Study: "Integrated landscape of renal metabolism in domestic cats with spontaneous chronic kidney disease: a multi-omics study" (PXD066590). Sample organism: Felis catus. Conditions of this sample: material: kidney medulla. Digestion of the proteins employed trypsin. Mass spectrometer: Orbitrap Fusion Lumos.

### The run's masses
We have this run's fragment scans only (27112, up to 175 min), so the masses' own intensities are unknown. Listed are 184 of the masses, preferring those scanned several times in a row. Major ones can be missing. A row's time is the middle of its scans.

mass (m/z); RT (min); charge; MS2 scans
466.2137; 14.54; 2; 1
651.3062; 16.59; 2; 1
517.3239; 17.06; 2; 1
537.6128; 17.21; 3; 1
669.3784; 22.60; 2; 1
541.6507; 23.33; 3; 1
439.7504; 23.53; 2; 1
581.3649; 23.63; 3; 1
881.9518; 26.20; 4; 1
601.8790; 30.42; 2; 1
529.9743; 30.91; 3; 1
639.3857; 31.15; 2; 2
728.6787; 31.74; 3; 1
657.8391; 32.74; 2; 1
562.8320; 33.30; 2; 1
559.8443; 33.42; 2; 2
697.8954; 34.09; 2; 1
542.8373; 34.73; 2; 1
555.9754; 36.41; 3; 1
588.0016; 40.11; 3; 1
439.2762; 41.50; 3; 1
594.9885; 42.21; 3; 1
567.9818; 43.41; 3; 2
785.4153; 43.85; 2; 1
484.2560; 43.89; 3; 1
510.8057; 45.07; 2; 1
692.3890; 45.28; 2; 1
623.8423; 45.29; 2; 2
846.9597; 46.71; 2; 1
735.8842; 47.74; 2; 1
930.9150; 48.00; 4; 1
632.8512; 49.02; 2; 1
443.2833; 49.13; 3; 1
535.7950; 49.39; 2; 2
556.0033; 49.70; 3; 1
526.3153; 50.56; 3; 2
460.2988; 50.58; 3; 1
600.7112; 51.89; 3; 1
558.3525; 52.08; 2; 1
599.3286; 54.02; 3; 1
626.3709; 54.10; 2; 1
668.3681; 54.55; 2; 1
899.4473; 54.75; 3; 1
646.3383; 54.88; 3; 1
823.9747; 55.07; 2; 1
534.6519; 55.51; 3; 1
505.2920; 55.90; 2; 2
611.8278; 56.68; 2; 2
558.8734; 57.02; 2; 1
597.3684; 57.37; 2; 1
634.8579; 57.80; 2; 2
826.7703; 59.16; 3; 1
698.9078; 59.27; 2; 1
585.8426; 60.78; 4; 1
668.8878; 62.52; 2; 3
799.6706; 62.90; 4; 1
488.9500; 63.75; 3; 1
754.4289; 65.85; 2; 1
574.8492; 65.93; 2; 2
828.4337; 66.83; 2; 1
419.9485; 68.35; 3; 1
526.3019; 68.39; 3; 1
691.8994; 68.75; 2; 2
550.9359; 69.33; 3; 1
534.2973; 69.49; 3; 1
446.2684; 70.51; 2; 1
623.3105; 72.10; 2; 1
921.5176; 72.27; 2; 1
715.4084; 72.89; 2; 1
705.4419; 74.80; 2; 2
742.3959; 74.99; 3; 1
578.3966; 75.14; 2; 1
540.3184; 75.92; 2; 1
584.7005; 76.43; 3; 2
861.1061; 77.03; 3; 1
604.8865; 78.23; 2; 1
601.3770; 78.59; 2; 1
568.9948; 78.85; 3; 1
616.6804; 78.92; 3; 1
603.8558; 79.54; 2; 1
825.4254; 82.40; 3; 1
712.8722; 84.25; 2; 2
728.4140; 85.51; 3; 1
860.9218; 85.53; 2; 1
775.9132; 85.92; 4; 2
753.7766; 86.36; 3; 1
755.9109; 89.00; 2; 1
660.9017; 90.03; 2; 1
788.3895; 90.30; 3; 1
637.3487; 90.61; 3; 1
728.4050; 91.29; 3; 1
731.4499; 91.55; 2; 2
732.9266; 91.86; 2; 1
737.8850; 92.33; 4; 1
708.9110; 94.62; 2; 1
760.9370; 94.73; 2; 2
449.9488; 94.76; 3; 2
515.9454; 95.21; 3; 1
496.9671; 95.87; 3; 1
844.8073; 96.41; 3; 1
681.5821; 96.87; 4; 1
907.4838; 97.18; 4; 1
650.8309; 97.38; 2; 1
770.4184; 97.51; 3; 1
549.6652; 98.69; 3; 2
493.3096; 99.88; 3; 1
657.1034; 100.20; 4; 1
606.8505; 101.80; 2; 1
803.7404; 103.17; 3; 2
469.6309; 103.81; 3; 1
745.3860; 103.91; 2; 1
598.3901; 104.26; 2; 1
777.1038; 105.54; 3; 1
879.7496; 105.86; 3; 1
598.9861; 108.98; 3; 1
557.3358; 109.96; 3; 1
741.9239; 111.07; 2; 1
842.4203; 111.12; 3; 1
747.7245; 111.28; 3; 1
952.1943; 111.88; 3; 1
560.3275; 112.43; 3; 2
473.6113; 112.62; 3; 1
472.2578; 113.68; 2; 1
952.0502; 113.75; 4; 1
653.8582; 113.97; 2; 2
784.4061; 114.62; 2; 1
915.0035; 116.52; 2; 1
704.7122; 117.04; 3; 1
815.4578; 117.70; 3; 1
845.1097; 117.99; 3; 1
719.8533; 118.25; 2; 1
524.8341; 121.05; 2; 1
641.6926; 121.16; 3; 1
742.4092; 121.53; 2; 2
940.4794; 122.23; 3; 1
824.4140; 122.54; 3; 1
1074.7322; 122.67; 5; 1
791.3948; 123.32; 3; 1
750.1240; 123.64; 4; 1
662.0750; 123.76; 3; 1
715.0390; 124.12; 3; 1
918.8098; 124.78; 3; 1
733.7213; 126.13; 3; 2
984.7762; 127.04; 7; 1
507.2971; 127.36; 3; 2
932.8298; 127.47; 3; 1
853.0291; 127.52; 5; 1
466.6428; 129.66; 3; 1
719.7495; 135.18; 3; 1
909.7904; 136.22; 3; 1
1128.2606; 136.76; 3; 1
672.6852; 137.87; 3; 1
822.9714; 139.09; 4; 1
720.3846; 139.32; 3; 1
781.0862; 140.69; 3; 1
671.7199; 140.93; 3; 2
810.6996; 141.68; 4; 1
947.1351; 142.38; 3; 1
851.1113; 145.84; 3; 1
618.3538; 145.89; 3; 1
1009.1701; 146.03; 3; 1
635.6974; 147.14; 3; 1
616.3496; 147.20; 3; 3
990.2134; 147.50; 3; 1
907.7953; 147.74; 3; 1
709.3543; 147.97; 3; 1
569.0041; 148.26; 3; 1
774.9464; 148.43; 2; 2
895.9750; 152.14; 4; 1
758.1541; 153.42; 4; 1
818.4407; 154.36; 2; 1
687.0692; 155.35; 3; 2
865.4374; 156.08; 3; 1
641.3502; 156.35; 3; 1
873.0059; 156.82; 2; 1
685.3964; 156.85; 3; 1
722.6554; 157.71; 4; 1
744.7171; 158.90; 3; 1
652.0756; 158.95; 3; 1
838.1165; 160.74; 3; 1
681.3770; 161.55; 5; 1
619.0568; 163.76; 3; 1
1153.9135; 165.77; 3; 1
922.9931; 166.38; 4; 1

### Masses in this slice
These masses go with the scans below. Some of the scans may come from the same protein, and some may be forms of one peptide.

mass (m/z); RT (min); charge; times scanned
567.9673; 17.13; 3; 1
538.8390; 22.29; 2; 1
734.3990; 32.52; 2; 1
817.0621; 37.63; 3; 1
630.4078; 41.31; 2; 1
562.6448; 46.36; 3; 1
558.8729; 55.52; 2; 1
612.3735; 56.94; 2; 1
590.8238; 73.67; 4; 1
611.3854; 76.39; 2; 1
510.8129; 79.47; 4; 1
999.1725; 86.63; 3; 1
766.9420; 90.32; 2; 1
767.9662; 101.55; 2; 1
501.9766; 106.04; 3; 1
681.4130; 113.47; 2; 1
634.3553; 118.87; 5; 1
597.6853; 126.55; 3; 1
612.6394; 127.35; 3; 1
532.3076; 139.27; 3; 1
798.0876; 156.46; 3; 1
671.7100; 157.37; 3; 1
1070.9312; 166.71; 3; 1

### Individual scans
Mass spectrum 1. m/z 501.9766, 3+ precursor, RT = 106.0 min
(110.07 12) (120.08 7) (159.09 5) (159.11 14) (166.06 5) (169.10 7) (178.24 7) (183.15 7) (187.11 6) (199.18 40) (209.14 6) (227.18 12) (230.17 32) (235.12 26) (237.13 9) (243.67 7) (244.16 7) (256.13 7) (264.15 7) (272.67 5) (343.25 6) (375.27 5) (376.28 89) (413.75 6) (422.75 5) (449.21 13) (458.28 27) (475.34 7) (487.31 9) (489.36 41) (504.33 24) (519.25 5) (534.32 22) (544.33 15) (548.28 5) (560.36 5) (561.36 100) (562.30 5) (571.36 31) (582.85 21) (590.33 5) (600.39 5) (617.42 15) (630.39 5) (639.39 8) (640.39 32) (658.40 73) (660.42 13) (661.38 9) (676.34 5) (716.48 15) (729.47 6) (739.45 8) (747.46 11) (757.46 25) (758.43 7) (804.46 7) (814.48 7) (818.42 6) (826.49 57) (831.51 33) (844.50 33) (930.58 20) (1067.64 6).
Ions assigned:
ion	m/z
y_1 +K[+229.1629]	376.28
y_2 +Q	504.33
y_3 +G	561.36
y_4 +V	660.42
y_5 +S	747.46
b_1 +[+229.1629]-L	343.25
b_2 +D	458.28
b_3 +L	571.36
b_4 +S	658.40
b_5 +V	757.46
b_6 +S	844.50
y_2-NH3	487.31
y_2-NH3++	244.16
y_3-NH3	544.33
y_3-NH3++	272.67
b_4-H2O	640.39
b_5-H2O	739.45
b_6-H2O	826.49
a_5	729.47
SV-CO internal	159.11
SV-H2O internal	169.10
SV internal	187.11
tag ion	230.17
Candidate: [+229.1629]-LDLSVSVGQK[+229.1629], probability 99%
Protein: Carboxylesterase 5A (CES5A, Q8I034)

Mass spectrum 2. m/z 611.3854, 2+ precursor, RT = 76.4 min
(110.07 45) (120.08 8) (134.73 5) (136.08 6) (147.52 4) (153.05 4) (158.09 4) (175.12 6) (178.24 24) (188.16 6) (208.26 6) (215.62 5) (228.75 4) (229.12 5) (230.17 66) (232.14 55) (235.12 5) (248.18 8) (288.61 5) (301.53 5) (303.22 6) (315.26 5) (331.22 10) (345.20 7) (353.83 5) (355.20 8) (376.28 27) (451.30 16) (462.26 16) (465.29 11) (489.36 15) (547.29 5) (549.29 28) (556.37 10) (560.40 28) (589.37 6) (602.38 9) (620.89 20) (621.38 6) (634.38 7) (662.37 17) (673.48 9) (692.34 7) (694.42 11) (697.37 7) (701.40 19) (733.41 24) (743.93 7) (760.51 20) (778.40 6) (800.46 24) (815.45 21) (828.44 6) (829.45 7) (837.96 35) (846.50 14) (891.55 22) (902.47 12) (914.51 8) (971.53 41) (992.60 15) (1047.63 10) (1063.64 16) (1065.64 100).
Ions assigned:
ion	m/z
y_1 +K[+229.1629]	376.28
y_2 +L	489.36
y_3 +A	560.40
y_4 +I	673.48
y_5 +S	760.51
y_6 +M	891.55
b_1 +[+229.1629]-T	331.22
b_2 +M	462.26
b_3 +S	549.29
b_4 +I	662.37
b_5 +A	733.41
b_6 +L	846.50
a_1	303.22
p-H2O++	602.38
tag ion	230.17
Candidate: [+229.1629]-TMSIALK[+229.1629], probability 99%
Protein: Dihydrolipoamide acetyltransferase component of pyruvate dehydrogenase complex (DBT, A0ABI7YYP4)

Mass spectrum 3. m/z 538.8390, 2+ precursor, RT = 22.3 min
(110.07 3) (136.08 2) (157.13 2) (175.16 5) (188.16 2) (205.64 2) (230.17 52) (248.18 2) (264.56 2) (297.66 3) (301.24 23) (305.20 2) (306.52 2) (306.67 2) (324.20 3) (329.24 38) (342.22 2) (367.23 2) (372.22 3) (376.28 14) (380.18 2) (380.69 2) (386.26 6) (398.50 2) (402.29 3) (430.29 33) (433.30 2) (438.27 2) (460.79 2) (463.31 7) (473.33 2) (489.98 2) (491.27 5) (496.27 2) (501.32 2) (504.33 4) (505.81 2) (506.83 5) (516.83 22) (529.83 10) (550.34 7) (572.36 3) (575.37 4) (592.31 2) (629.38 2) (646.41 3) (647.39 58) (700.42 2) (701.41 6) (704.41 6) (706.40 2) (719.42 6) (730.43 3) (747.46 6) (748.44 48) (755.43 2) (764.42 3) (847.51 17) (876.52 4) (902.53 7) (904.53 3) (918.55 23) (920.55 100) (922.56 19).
Ions assigned: -
Candidate: no peptide assigned

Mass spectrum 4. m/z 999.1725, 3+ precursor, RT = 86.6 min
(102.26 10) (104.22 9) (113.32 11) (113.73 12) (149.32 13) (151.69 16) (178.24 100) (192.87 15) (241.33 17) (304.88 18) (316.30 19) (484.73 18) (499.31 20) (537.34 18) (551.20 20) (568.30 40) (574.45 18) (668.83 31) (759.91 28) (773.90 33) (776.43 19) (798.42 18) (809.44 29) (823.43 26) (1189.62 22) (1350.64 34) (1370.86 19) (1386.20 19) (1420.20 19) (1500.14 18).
Ions assigned:
ion	m/z
y_8	776.43
y_13	1189.62
b_6++	568.30
b_9++ +SGG	668.83
b_11++ +PL	773.90
b_12++ +V	823.43
Candidate: [+229.1629]-DTC[+57.0215]K[+229.1629]GDSGGPLVC[+57.0215]GGVAEAVVTSGSR picked at isotope +1, probability 60%
Protein: Complement factor D (MPP2, A0ABI8A748), if the peptide is right

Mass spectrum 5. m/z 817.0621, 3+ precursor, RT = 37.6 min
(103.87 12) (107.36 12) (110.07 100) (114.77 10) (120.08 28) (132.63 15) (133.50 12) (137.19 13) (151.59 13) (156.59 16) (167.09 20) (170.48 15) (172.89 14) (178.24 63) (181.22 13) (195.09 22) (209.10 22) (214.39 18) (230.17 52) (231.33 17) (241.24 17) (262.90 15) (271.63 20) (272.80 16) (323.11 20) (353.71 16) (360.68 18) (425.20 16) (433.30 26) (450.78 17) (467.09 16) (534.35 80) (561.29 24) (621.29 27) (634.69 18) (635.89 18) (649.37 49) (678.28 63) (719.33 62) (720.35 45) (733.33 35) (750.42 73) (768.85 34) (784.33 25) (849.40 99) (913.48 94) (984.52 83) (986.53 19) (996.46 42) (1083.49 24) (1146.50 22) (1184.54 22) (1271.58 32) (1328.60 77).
Ions assigned:
ion	m/z
y_2 +GK[+229.1629]	433.30
y_3 +T	534.35
y_4 +D	649.37
y_5 +T	750.42
y_6 +Y	913.48
y_7 +A	984.52
y_8++ +H	561.29
b_4	621.29
b_5 +V	720.35
b_6 +E	849.40
b_7 +F	996.46
b_8 +S	1083.49
b_9 +T	1184.54
b_10 +S	1271.58
b_11 +G	1328.60
b_12++ +H	733.33
b_13++ +A	768.85
GH-CO internal	167.09
GH internal	195.09
HA internal	209.10
H immonium	110.07
F immonium	120.08
tag ion	230.17
Candidate: [+229.1629]-SC[+57.0215]SGVEFSTSGHAYTDTGK[+229.1629], probability 99%
Protein: Non-selective voltage-gated ion channel VDAC3 (VDAC3, A0ABI7ZET3)

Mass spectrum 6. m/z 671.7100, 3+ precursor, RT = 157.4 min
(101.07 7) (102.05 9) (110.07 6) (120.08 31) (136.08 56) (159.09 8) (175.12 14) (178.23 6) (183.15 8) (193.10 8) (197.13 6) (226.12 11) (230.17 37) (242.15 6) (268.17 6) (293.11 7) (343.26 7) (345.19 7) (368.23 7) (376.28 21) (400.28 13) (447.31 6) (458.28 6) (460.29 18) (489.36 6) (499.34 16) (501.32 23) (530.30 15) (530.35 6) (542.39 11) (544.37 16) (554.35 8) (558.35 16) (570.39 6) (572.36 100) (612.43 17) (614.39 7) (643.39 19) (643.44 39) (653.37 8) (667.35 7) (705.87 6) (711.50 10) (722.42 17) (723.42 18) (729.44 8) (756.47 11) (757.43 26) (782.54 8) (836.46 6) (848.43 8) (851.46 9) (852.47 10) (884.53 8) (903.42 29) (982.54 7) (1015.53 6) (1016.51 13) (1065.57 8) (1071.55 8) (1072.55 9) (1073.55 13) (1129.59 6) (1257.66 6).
Ions assigned:
ion	m/z
y_1 +R	175.12
y_6	530.30
y_7 +I	643.39
y_8 +I	756.47
y_9 +Q	884.53
b_7	903.42
b_8 +L	1016.51
b_9 +L	1129.59
b_10 +Q	1257.66
Q immonium	101.07
E immonium	102.05
tag ion	230.17
Candidate: [+229.1629]-AGASEEELLQIIGAAVGR, probability 90%
Protein: Radical SAM core domain-containing protein (MOCS1, A0ABI7ZWZ7)

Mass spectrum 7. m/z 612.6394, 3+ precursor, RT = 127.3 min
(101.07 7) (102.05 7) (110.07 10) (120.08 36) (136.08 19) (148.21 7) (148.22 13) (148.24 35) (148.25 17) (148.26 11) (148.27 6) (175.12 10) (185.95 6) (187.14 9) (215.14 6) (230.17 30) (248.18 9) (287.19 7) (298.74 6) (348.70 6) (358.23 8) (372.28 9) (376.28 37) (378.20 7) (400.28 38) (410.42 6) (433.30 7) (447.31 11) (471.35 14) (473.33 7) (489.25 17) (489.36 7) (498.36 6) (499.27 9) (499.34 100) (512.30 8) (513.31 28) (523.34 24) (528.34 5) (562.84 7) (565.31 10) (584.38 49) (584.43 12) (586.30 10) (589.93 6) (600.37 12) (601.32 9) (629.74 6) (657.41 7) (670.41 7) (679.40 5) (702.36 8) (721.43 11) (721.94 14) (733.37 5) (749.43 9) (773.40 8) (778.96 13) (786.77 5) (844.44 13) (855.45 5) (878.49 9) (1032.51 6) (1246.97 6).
Ions assigned:
ion	m/z
y_1 +K[+229.1629]	376.28
y_2 +F	523.34
y_3 +F	670.41
y_6 +SDC[+57.0215]	1032.51
b_1 +[+229.1629]-G	287.19
b_3 +SD	489.25
b_4 +P	586.30
b_5 +F	733.37
F immonium	120.08
tag ion	230.17
Candidate: [+229.1629]-GSDPFASDC[+57.0215]FFK[+229.1629], probability 99%
Protein: Epidermal growth factor receptor pathway substrate 15 (EPS15, A0ABI7YZM7)

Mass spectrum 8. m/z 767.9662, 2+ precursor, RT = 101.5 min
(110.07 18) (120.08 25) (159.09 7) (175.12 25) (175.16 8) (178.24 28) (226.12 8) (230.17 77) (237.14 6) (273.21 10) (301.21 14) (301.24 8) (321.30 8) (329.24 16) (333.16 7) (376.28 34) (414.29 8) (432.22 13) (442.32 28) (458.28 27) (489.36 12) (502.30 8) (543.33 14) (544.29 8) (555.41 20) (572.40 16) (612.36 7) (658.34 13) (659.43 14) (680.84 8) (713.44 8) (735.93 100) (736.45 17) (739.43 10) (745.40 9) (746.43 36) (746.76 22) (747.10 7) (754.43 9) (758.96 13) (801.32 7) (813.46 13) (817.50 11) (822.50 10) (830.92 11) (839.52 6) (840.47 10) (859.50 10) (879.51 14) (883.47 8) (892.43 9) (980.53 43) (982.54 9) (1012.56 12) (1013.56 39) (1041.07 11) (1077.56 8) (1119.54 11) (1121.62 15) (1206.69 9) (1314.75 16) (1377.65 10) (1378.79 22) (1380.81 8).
Ions assigned:
ion	m/z
y_1 +K[+229.1629]	376.28
y_3 +PV	572.40
y_4 +S	659.43
y_5 +Y	822.50
y_6 +G	879.51
y_8 +EL	1121.62
b_1 +[+229.1629]-A	301.21
b_2 +I	414.29
b_3 +E	543.33
b_5 +LG	713.44
a_1	273.21
p-H2O++	758.96
tag ion	230.17
Candidate: [+229.1629]-AIELGYSPVK[+229.1629], probability 98%
Protein: Radical SAM core domain-containing protein (MOCS1, A0ABI7ZWZ7)

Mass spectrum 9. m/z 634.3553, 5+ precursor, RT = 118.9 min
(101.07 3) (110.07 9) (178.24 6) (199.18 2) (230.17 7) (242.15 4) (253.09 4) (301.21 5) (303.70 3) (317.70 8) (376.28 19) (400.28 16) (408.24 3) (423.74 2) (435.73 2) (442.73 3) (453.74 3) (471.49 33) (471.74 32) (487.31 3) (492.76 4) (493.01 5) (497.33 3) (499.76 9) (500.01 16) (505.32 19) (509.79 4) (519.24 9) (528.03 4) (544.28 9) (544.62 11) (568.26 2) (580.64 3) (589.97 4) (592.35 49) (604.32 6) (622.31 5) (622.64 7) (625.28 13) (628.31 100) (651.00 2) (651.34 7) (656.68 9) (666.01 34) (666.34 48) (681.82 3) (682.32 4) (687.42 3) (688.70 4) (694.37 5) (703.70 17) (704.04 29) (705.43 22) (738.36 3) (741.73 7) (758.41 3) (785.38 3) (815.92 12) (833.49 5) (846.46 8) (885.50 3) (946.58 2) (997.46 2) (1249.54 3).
Ions assigned:
ion	m/z
y_1 +K[+229.1629]	376.28
y_2 +E	505.32
y_3 +S	592.35
y_4 +L	705.43
y_5 +Q	833.49
y_6 +L	946.58
b_1 +[+229.1629]-A	301.21
b_2 +V	400.28
b_3 +P	497.33
b_4++ +H	317.70
b_6 +PD	846.46
b_6++	423.74
b_10++	651.34
b_12++ +TI	758.41
b_13++ +D	815.92
b_13+++	544.28
b_14+++ +H	589.97
b_15+++ +D	628.31
b_16+++ +L	666.01
b_17+++ +L	703.70
y_2-H2O	487.31
y_4-H2O	687.42
y_5-H2O++	408.24
LQ internal	242.15
DH internal	253.09
Q immonium	101.07
H immonium	110.07
tag ion	230.17
b_13+++ isotope	544.62
b_16+++ isotope	666.34
b_17+++ isotope	704.04
Candidate: [+229.1629]-AVPHPDSRPDTIDHDLLLLQLSEK[+229.1629], probability 99%
Protein: Complement factor D (MPP2, A0ABI8A748)

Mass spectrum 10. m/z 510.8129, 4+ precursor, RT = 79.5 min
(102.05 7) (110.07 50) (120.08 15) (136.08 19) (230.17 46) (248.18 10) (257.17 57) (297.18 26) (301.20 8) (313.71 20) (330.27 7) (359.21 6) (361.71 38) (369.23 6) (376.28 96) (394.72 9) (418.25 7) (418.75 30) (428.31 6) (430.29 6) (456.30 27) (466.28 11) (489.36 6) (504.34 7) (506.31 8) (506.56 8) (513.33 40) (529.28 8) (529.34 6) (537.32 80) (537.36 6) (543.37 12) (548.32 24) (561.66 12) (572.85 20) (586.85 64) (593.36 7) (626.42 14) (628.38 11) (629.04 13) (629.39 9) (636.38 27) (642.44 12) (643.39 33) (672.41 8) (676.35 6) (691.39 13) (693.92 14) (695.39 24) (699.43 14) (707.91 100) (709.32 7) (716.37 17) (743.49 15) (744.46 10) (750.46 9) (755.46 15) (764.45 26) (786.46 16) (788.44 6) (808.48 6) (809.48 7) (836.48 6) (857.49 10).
Ions assigned:
ion	m/z
y_1 +K[+229.1629]	376.28
y_2 +H	513.33
y_2++	257.17
y_3 +L	626.42
y_3++	313.71
y_4 +E	755.46
b_1 +[+229.1629]-E	359.21
b_4 +LED	716.37
b_5++ +K[+229.1629]	537.32
b_6++ +V	586.85
b_7++ +I	643.39
b_8++ +E	707.91
b_9++ +L	764.45
y_4-H2O++	369.23
p-H2O++++	506.31
p-NH3++++	506.56
E immonium	102.05
H immonium	110.07
tag ion	230.17
Candidate: [+229.1629]-ELEDK[+229.1629]VIELHK[+229.1629], probability 99%
Protein: FERM domain-containing protein (EPB41L3, A0ABI7W948)

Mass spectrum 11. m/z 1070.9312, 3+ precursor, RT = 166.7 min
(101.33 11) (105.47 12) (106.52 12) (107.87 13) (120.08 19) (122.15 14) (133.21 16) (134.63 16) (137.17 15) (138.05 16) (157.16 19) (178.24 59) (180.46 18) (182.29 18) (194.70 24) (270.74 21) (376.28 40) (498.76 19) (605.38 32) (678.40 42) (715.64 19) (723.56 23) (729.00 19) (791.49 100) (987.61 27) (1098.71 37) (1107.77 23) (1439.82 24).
Ions assigned:
ion	m/z
y_1 +K[+229.1629]	376.28
y_3 +TQ	605.38
y_8	1098.71
y_11 +PDE	1439.82
b_4	678.40
b_5 +I	791.49
b_7 +PV	987.61
F immonium	120.08
Candidate: [+229.1629]-LTFSIPVIDDFFFPDEPVALLTQK[+229.1629], probability 90%
Protein: Carboxylesterase 5A (CES5A, Q8I034)

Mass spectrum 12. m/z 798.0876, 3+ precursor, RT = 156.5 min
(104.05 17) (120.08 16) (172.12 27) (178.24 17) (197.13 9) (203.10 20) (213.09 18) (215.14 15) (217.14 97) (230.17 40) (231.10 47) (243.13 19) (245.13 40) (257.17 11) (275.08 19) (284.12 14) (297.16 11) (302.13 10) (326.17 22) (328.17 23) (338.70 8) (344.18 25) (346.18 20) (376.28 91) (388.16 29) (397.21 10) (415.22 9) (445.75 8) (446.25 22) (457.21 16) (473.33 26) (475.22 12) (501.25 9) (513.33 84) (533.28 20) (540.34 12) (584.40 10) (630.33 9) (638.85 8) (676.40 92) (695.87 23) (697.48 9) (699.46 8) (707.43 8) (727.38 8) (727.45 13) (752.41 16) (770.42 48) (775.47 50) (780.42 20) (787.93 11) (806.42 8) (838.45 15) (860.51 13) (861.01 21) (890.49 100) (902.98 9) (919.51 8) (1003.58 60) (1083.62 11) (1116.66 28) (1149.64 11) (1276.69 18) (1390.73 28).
Ions assigned:
ion	m/z
y_1 +K[+229.1629]	376.28
y_2 +H	513.33
y_2++	257.17
y_3 +Y	676.40
y_3++	338.70
y_4 +V	775.47
y_5 +D	890.49
y_5++	445.75
y_6 +I	1003.58
y_7 +L	1116.66
y_8 +C[+57.0215]	1276.69
y_8++	638.85
y_9 +N	1390.73
y_9++	695.87
y_10++ +I	752.41
y_11++ +A	787.93
y_12++ +T	838.45
y_13++ +E	902.98
b_2 +ML	245.13
b_3 +T	346.18
b_4 +E	475.22
y_8-NH3++	630.33
b_3-H2O	328.17
b_4-H2O	457.21
a_2	217.14
LT-H2O internal	197.13
TE-CO internal	203.10
TE-H2O internal	213.09
LT internal	215.14
TE internal	231.10
EL internal	243.13
NC[+57.0215] internal	275.08
ETA-H2O internal	284.12
ETA internal	302.13
LTE-H2O internal	326.17
LTE internal	344.18
INC[+57.0215] internal	388.16
LETA internal	415.22
INC[+57.0215]L internal	501.25
M immonium	104.05
tag ion	230.17
Candidate: MLTELETAINC[+57.0215]LIDVYHK[+229.1629], probability 99%
Protein: Protein S100 (S100A8, A0ABI7WQM1)

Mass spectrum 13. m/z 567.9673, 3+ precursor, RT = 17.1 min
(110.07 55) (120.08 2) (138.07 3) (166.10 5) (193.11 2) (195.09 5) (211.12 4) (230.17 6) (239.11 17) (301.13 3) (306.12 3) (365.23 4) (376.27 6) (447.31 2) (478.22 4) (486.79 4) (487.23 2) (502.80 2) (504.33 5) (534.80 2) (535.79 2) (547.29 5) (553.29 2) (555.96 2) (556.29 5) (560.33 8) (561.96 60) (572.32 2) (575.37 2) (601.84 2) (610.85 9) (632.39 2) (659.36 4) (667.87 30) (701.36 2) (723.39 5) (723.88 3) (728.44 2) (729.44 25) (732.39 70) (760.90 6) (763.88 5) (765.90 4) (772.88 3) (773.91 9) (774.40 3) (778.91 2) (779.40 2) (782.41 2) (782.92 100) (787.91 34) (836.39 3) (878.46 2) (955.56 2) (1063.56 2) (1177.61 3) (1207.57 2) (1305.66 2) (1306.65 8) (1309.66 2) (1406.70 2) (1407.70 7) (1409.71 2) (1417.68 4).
Ions assigned:
ion	m/z
y_1 +K[+229.1629]	376.27
y_2 +A	447.31
y_3 +G	504.33
y_4 +A	575.37
y_5 +G	632.39
y_6 +P	729.44
y_6++	365.23
y_8++ +SR	486.79
y_9++ +F	560.33
y_10++ +T	610.85
y_11++ +N	667.87
y_12++ +E	732.39
y_13++ +T	782.92
b_2 +HT	239.11
b_8++	487.23
y_8-NH3	955.56
y_10-H2O++	601.84
y_11-NH3++	659.36
y_12-H2O++	723.39
y_12-NH3++	723.88
y_13-H2O++	773.91
y_13-NH3++	774.40
b_8-H2O++	478.22
a_2	211.12
p-H2O+++	561.96
H immonium	110.07
F immonium	120.08
tag ion	230.17
Candidate: HTENTFSRPGAGAK[+229.1629], probability 99%
Protein: Caldesmon 1 (CALD1, A0ABI7WW06)

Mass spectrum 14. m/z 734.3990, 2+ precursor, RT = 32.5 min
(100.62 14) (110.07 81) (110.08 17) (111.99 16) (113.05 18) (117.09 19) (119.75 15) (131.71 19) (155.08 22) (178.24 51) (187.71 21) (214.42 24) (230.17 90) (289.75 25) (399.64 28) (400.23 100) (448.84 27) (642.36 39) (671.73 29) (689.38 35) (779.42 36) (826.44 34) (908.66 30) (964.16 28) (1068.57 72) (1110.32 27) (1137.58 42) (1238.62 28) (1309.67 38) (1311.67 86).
Ions assigned:
ion	m/z
y_4	400.23
y_6 +LE	642.36
y_7 +H	779.42
y_10 +ATW	1137.58
b_4	689.38
b_5 +H	826.44
b_7 +LE	1068.57
H immonium	110.07
tag ion	230.17
Candidate: [+229.1629]-TATWHLEPAGR, probability 90%
Protein: Acyl-CoA thioesterase 2 (LOC101092274, A0ABI8A1C5)

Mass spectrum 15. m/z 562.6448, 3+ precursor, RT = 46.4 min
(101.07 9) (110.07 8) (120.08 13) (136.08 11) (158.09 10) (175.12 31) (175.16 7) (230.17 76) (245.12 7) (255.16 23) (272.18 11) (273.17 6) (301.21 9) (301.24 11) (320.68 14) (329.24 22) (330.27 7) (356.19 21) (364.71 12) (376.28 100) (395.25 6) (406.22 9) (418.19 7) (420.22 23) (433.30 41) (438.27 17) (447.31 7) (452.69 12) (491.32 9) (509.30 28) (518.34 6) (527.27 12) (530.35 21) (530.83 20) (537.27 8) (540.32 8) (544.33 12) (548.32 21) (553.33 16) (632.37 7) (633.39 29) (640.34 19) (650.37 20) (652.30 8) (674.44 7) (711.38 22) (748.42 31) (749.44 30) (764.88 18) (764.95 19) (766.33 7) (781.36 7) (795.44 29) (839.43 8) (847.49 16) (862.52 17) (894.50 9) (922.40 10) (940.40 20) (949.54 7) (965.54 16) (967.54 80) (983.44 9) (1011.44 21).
Ions assigned:
ion	m/z
y_1 +K[+229.1629]	376.28
y_3 +AW	633.39
y_4 +D	748.42
y_5 +V	847.49
b_1 +[+229.1629]-A	301.21
b_2 +H	438.27
b_3 +A	509.30
b_3++	255.16
b_4 +M	640.34
b_4++	320.68
b_5 +A	711.38
b_5++	356.19
b_6 +Q	839.43
b_6++	420.22
b_8++ +VD	527.27
y_2-NH3++	273.17
Q immonium	101.07
H immonium	110.07
tag ion	230.17
Candidate: [+229.1629]-AHAMAQVDAWK[+229.1629], probability 99%
Protein: Acyl-CoA thioesterase 2 (LOC101092274, A0ABI8A1C5)

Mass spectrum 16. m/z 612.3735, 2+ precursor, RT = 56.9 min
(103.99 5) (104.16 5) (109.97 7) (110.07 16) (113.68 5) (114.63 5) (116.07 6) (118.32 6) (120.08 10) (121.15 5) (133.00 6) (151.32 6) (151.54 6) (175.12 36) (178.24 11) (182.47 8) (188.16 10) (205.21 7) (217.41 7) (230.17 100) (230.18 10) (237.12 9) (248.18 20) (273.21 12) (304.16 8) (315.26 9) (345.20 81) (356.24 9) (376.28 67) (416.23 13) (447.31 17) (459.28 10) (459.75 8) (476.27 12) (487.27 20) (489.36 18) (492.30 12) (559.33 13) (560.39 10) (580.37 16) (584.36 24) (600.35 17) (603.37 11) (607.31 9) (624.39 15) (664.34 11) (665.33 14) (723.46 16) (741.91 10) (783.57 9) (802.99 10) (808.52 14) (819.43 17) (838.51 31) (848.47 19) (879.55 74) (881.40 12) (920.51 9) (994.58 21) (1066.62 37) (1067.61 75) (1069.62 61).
Ions assigned: -
Candidate: none found

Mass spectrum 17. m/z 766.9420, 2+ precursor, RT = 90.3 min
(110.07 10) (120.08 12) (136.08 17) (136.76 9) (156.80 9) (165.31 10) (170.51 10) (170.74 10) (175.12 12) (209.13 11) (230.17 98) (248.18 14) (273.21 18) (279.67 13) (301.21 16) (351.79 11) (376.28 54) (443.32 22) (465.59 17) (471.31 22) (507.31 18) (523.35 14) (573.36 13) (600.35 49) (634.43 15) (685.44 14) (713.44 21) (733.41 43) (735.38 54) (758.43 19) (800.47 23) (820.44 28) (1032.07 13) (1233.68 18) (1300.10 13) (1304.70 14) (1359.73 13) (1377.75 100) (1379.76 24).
Ions assigned:
ion	m/z
y_1 +K[+229.1629]	376.28
y_2 +M	507.31
y_4 +PE	733.41
y_5 +S	820.44
b_1 +[+229.1629]-A	301.21
b_3 +GL	471.31
b_4 +E	600.35
b_5 +L	713.44
b_6 +S	800.47
a_1	273.21
a_3	443.32
a_5	685.44
p-NH3++	758.43
tag ion	230.17
Candidate: [+229.1629]-AGLELSPEMK[+229.1629], probability 99%
Protein: Calbindin (CALB1, A0ABI7YN78)

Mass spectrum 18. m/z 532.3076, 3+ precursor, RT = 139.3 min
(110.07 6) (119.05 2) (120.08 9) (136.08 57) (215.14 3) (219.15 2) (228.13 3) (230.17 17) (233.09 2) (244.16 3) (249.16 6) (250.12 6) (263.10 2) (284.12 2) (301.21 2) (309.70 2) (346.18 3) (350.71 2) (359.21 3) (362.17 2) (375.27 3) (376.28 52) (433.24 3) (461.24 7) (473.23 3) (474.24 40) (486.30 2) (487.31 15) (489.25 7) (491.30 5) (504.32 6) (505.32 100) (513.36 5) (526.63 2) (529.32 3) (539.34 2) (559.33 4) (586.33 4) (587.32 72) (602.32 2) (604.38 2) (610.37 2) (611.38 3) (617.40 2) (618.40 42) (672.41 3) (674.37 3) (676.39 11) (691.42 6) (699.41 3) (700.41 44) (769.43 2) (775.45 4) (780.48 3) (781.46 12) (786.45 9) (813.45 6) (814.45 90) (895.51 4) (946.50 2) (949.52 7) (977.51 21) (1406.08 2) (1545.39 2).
Ions assigned:
ion	m/z
y_1 +K[+229.1629]	376.28
y_2 +E	505.32
y_3 +L	618.40
y_3++	309.70
y_4 +Y	781.46
y_5 +N	895.51
b_1 +[+229.1629]-E	359.21
b_2 +D	474.24
b_3 +I	587.32
b_4 +L	700.41
b_5 +N	814.45
b_6 +Y	977.51
y_2-H2O	487.31
y_2-H2O++	244.16
a_3	559.33
a_4	672.41
a_5	786.45
a_6	949.52
p-NH3+++	526.63
LN internal	228.13
Y immonium	136.08
tag ion	230.17
Candidate: [+229.1629]-EDILNYLEK[+229.1629], probability 99%
Protein: Dihydrolipoamide acetyltransferase component of pyruvate dehydrogenase complex (DBT, A0ABI7YYP4)

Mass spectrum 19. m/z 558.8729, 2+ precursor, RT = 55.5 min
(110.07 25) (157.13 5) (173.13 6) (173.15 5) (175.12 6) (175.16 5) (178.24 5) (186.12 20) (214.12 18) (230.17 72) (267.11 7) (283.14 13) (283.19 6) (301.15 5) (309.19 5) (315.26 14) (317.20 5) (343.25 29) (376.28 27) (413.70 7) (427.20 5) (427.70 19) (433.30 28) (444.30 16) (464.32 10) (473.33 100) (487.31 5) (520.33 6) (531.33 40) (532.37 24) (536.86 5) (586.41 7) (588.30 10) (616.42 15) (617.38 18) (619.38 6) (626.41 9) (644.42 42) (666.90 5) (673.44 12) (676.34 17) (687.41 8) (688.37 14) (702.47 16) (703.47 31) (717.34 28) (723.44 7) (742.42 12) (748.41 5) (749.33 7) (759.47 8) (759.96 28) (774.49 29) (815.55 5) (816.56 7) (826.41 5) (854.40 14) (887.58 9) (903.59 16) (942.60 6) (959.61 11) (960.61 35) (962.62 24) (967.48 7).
Ions assigned: -
Candidate: unassigned

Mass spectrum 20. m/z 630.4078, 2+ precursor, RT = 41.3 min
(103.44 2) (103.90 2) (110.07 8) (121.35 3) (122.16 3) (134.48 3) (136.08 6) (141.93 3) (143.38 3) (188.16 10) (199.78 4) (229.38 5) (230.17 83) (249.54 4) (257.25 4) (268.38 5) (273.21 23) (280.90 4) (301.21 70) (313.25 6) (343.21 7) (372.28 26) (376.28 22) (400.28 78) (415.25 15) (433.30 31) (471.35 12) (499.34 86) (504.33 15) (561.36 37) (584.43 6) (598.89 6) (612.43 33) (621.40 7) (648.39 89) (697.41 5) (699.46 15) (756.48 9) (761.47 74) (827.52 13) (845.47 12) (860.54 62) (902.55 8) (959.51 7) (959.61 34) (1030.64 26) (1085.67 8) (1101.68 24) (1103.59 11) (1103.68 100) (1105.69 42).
Ions assigned:
ion	m/z
y_1 +K[+229.1629]	376.28
y_2 +G	433.30
y_3 +A	504.33
y_4 +G	561.36
y_5 +S	648.39
y_6 +I	761.47
y_7 +V	860.54
y_8 +V	959.61
b_1 +[+229.1629]-A	301.21
b_2 +V	400.28
b_3 +V	499.34
b_4 +I	612.43
b_5 +S	699.46
b_6 +G	756.48
b_7 +A	827.52
a_1	273.21
a_2	372.28
a_3	471.35
a_4	584.43
p-H2O++	621.40
tag ion	230.17
Candidate: [+229.1629]-AVVISGAGK[+229.1629], probability 99%
Protein: Enoyl-CoA hydratase 1 (ECH1, A0ABI8AAK7)

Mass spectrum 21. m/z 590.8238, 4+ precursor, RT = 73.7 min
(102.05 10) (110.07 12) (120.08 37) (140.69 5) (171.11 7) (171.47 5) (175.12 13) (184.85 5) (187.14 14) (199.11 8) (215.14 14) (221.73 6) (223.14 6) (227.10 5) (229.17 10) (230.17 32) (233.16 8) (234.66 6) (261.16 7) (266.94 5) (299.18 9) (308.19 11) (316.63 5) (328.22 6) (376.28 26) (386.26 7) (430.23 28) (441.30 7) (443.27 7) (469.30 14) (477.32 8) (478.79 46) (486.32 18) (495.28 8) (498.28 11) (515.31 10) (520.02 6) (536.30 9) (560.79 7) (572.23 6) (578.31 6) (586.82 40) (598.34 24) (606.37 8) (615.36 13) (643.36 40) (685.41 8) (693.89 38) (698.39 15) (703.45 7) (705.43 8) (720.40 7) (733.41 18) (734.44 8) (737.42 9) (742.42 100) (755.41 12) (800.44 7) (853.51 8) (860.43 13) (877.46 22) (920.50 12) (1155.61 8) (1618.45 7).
Ions assigned:
ion	m/z
y_1 +R	175.12
y_4 +PSR	515.31
y_8++	443.27
y_9++ +A	478.79
y_10++ +D	536.30
y_11++ +T	586.82
y_12++ +I	643.36
y_13++ +T	693.89
y_14++ +P	742.42
y_14+++	495.28
b_2 +QK[+229.1629]	486.32
b_3 +E	615.36
b_3++	308.19
b_5 +FD	877.46
y_4-NH3	498.28
y_6-NH3	698.39
y_11-NH3	1155.61
y_11-NH3++	578.31
y_14-H2O++	733.41
b_2-NH3	469.30
b_2-H2O++	234.66
b_3-NH3	598.34
b_3-H2O++	299.18
b_5-NH3	860.43
b_5-H2O++	430.23
GL internal	171.11
TI-CO internal	187.14
PT internal	199.11
TI internal	215.14
E immonium	102.05
F immonium	120.08
tag ion	230.17
Candidate: QK[+229.1629]EFDPTITDAGLSLPSRR, probability 99%
Protein: Caldesmon 1 (CALD1, A0ABI7WW06)

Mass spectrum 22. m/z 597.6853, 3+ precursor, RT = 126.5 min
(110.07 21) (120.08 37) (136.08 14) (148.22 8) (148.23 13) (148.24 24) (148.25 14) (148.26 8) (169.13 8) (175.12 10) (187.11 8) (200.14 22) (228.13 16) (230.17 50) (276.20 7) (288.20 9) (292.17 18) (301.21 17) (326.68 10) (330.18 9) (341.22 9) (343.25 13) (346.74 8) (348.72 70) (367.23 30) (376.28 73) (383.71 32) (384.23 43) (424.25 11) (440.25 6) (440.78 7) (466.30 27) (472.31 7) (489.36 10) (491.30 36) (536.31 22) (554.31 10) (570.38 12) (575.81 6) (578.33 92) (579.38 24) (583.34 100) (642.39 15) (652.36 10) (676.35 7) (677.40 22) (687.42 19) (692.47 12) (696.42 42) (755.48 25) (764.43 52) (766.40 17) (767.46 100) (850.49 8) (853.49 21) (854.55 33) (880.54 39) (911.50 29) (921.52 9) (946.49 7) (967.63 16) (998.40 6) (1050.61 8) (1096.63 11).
Ions assigned:
ion	m/z
y_1 +K[+229.1629]	376.28
y_2 +D	491.30
y_3 +S	578.33
y_4 +V	677.40
y_5 +S	764.43
y_6 +F	911.50
b_1 +[+229.1629]-A	301.21
b_4 +PGQ	583.34
b_5 +L	696.42
b_6 +A	767.46
b_7 +L	880.54
b_9-H2O	1096.63
SV internal	187.11
F immonium	120.08
tag ion	230.17
Candidate: [+229.1629]-APGQLALFSVSDK[+229.1629], probability 99%
Protein: Bifunctional purine biosynthesis protein ATIC (ATIC, A0ABI7ZRX7)

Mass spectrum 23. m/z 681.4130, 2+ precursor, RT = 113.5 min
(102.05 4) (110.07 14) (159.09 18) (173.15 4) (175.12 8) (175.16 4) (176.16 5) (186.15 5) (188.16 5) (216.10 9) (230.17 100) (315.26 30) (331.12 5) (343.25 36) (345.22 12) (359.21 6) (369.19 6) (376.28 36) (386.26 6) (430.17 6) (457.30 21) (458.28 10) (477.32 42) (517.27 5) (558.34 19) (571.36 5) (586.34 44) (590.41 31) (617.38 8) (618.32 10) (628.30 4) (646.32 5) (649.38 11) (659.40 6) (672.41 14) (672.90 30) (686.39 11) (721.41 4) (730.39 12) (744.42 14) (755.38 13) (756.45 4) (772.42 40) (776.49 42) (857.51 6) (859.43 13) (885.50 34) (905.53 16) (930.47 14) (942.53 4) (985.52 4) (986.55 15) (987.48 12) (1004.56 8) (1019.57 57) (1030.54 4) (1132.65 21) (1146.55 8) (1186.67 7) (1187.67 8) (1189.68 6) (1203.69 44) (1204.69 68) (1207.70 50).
Ions assigned:
ion	m/z
y_1 +K[+229.1629]	376.28
y_2 +T	477.32
y_3 +L	590.41
y_4 +W	776.49
y_5 +E	905.53
y_6 +N	1019.57
b_1 +[+229.1629]-I	343.25
b_2 +N	457.30
b_3 +E	586.34
b_4 +W	772.42
b_5 +L	885.50
b_6 +T	986.55
a_1	315.26
a_3	558.34
a_4	744.42
a_5	857.51
p-H2O++	672.41
p-NH3++	672.90
NEW internal	430.17
E immonium	102.05
W immonium	159.09
tag ion	230.17
Candidate: [+229.1629]-INEWLTK[+229.1629], probability 99%
Protein: Caldesmon 1 (CALD1, A0ABI7WW06)

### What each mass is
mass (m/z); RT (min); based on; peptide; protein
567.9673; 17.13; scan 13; HTENTFSRPGAGAK[+229.1629]; CALD1
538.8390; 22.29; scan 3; no label; -
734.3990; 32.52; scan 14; [+229.1629]-TATWHLEPAGR; Acyl-CoA thioesterase 2 (A0ABI8A1C5)
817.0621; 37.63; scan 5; [+229.1629]-SC[+57.0215]SGVEFSTSGHAYTDTGK[+229.1629]; VDAC3
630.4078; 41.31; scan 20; [+229.1629]-AVVISGAGK[+229.1629]; ECH1
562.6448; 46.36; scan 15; [+229.1629]-AHAMAQVDAWK[+229.1629]; Acyl-CoA thioesterase 2 (A0ABI8A1C5)
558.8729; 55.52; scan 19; no label; -
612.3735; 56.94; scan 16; no label; -
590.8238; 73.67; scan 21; QK[+229.1629]EFDPTITDAGLSLPSRR; CALD1
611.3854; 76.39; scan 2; [+229.1629]-TMSIALK[+229.1629]; DBT
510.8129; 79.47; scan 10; [+229.1629]-ELEDK[+229.1629]VIELHK[+229.1629]; EPB41L3
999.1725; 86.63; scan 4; [+229.1629]-DTC[+57.0215]K[+229.1629]GDSGGPLVC[+57.0215]GGVAEAVVTSGSR picked at isotope +1 (uncertain); MPP2, if the peptide is right
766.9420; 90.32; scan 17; [+229.1629]-AGLELSPEMK[+229.1629]; CALB1
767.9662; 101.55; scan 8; [+229.1629]-AIELGYSPVK[+229.1629]; MOCS1
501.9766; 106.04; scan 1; [+229.1629]-LDLSVSVGQK[+229.1629]; CES5A
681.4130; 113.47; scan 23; [+229.1629]-INEWLTK[+229.1629]; CALD1
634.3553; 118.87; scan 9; [+229.1629]-AVPHPDSRPDTIDHDLLLLQLSEK[+229.1629]; MPP2
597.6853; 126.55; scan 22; [+229.1629]-APGQLALFSVSDK[+229.1629]; ATIC
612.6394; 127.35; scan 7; [+229.1629]-GSDPFASDC[+57.0215]FFK[+229.1629]; EPS15
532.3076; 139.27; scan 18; [+229.1629]-EDILNYLEK[+229.1629]; DBT
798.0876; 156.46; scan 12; MLTELETAINC[+57.0215]LIDVYHK[+229.1629]; S100A8
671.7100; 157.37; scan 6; [+229.1629]-AGASEEELLQIIGAAVGR; MOCS1
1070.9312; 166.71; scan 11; [+229.1629]-LTFSIPVIDDFFFPDEPVALLTQK[+229.1629]; CES5A

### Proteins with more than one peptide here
- Scans 1 and 11: 2 peptides of Carboxylesterase 5A (CES5A, Q8I034). These scans cover residues 308-331 and 521-530 of its 545 residues.
- Scans 2 and 18: 2 peptides of Dihydrolipoamide acetyltransferase component of pyruvate dehydrogenase complex (DBT, A0ABI7YYP4). These scans cover residues 210-218 and 273-279 of its 489 residues.
- Scans 6 and 8: 2 peptides of Radical SAM core domain-containing protein (MOCS1, A0ABI7ZWZ7). These scans cover residues 206-215 and 344-361 of its 636 residues.
- Scans 13, 21 and 23: 3 peptides of Caldesmon 1 (CALD1, A0ABI7WW06). These scans cover residues 118-136, 456-469 and 698-704 of its 786 residues.
- Scans 14 and 15: 2 peptides of Acyl-CoA thioesterase 2 (LOC101092274, A0ABI8A1C5). These scans cover residues 40-50 and 428-438 of its 457 residues.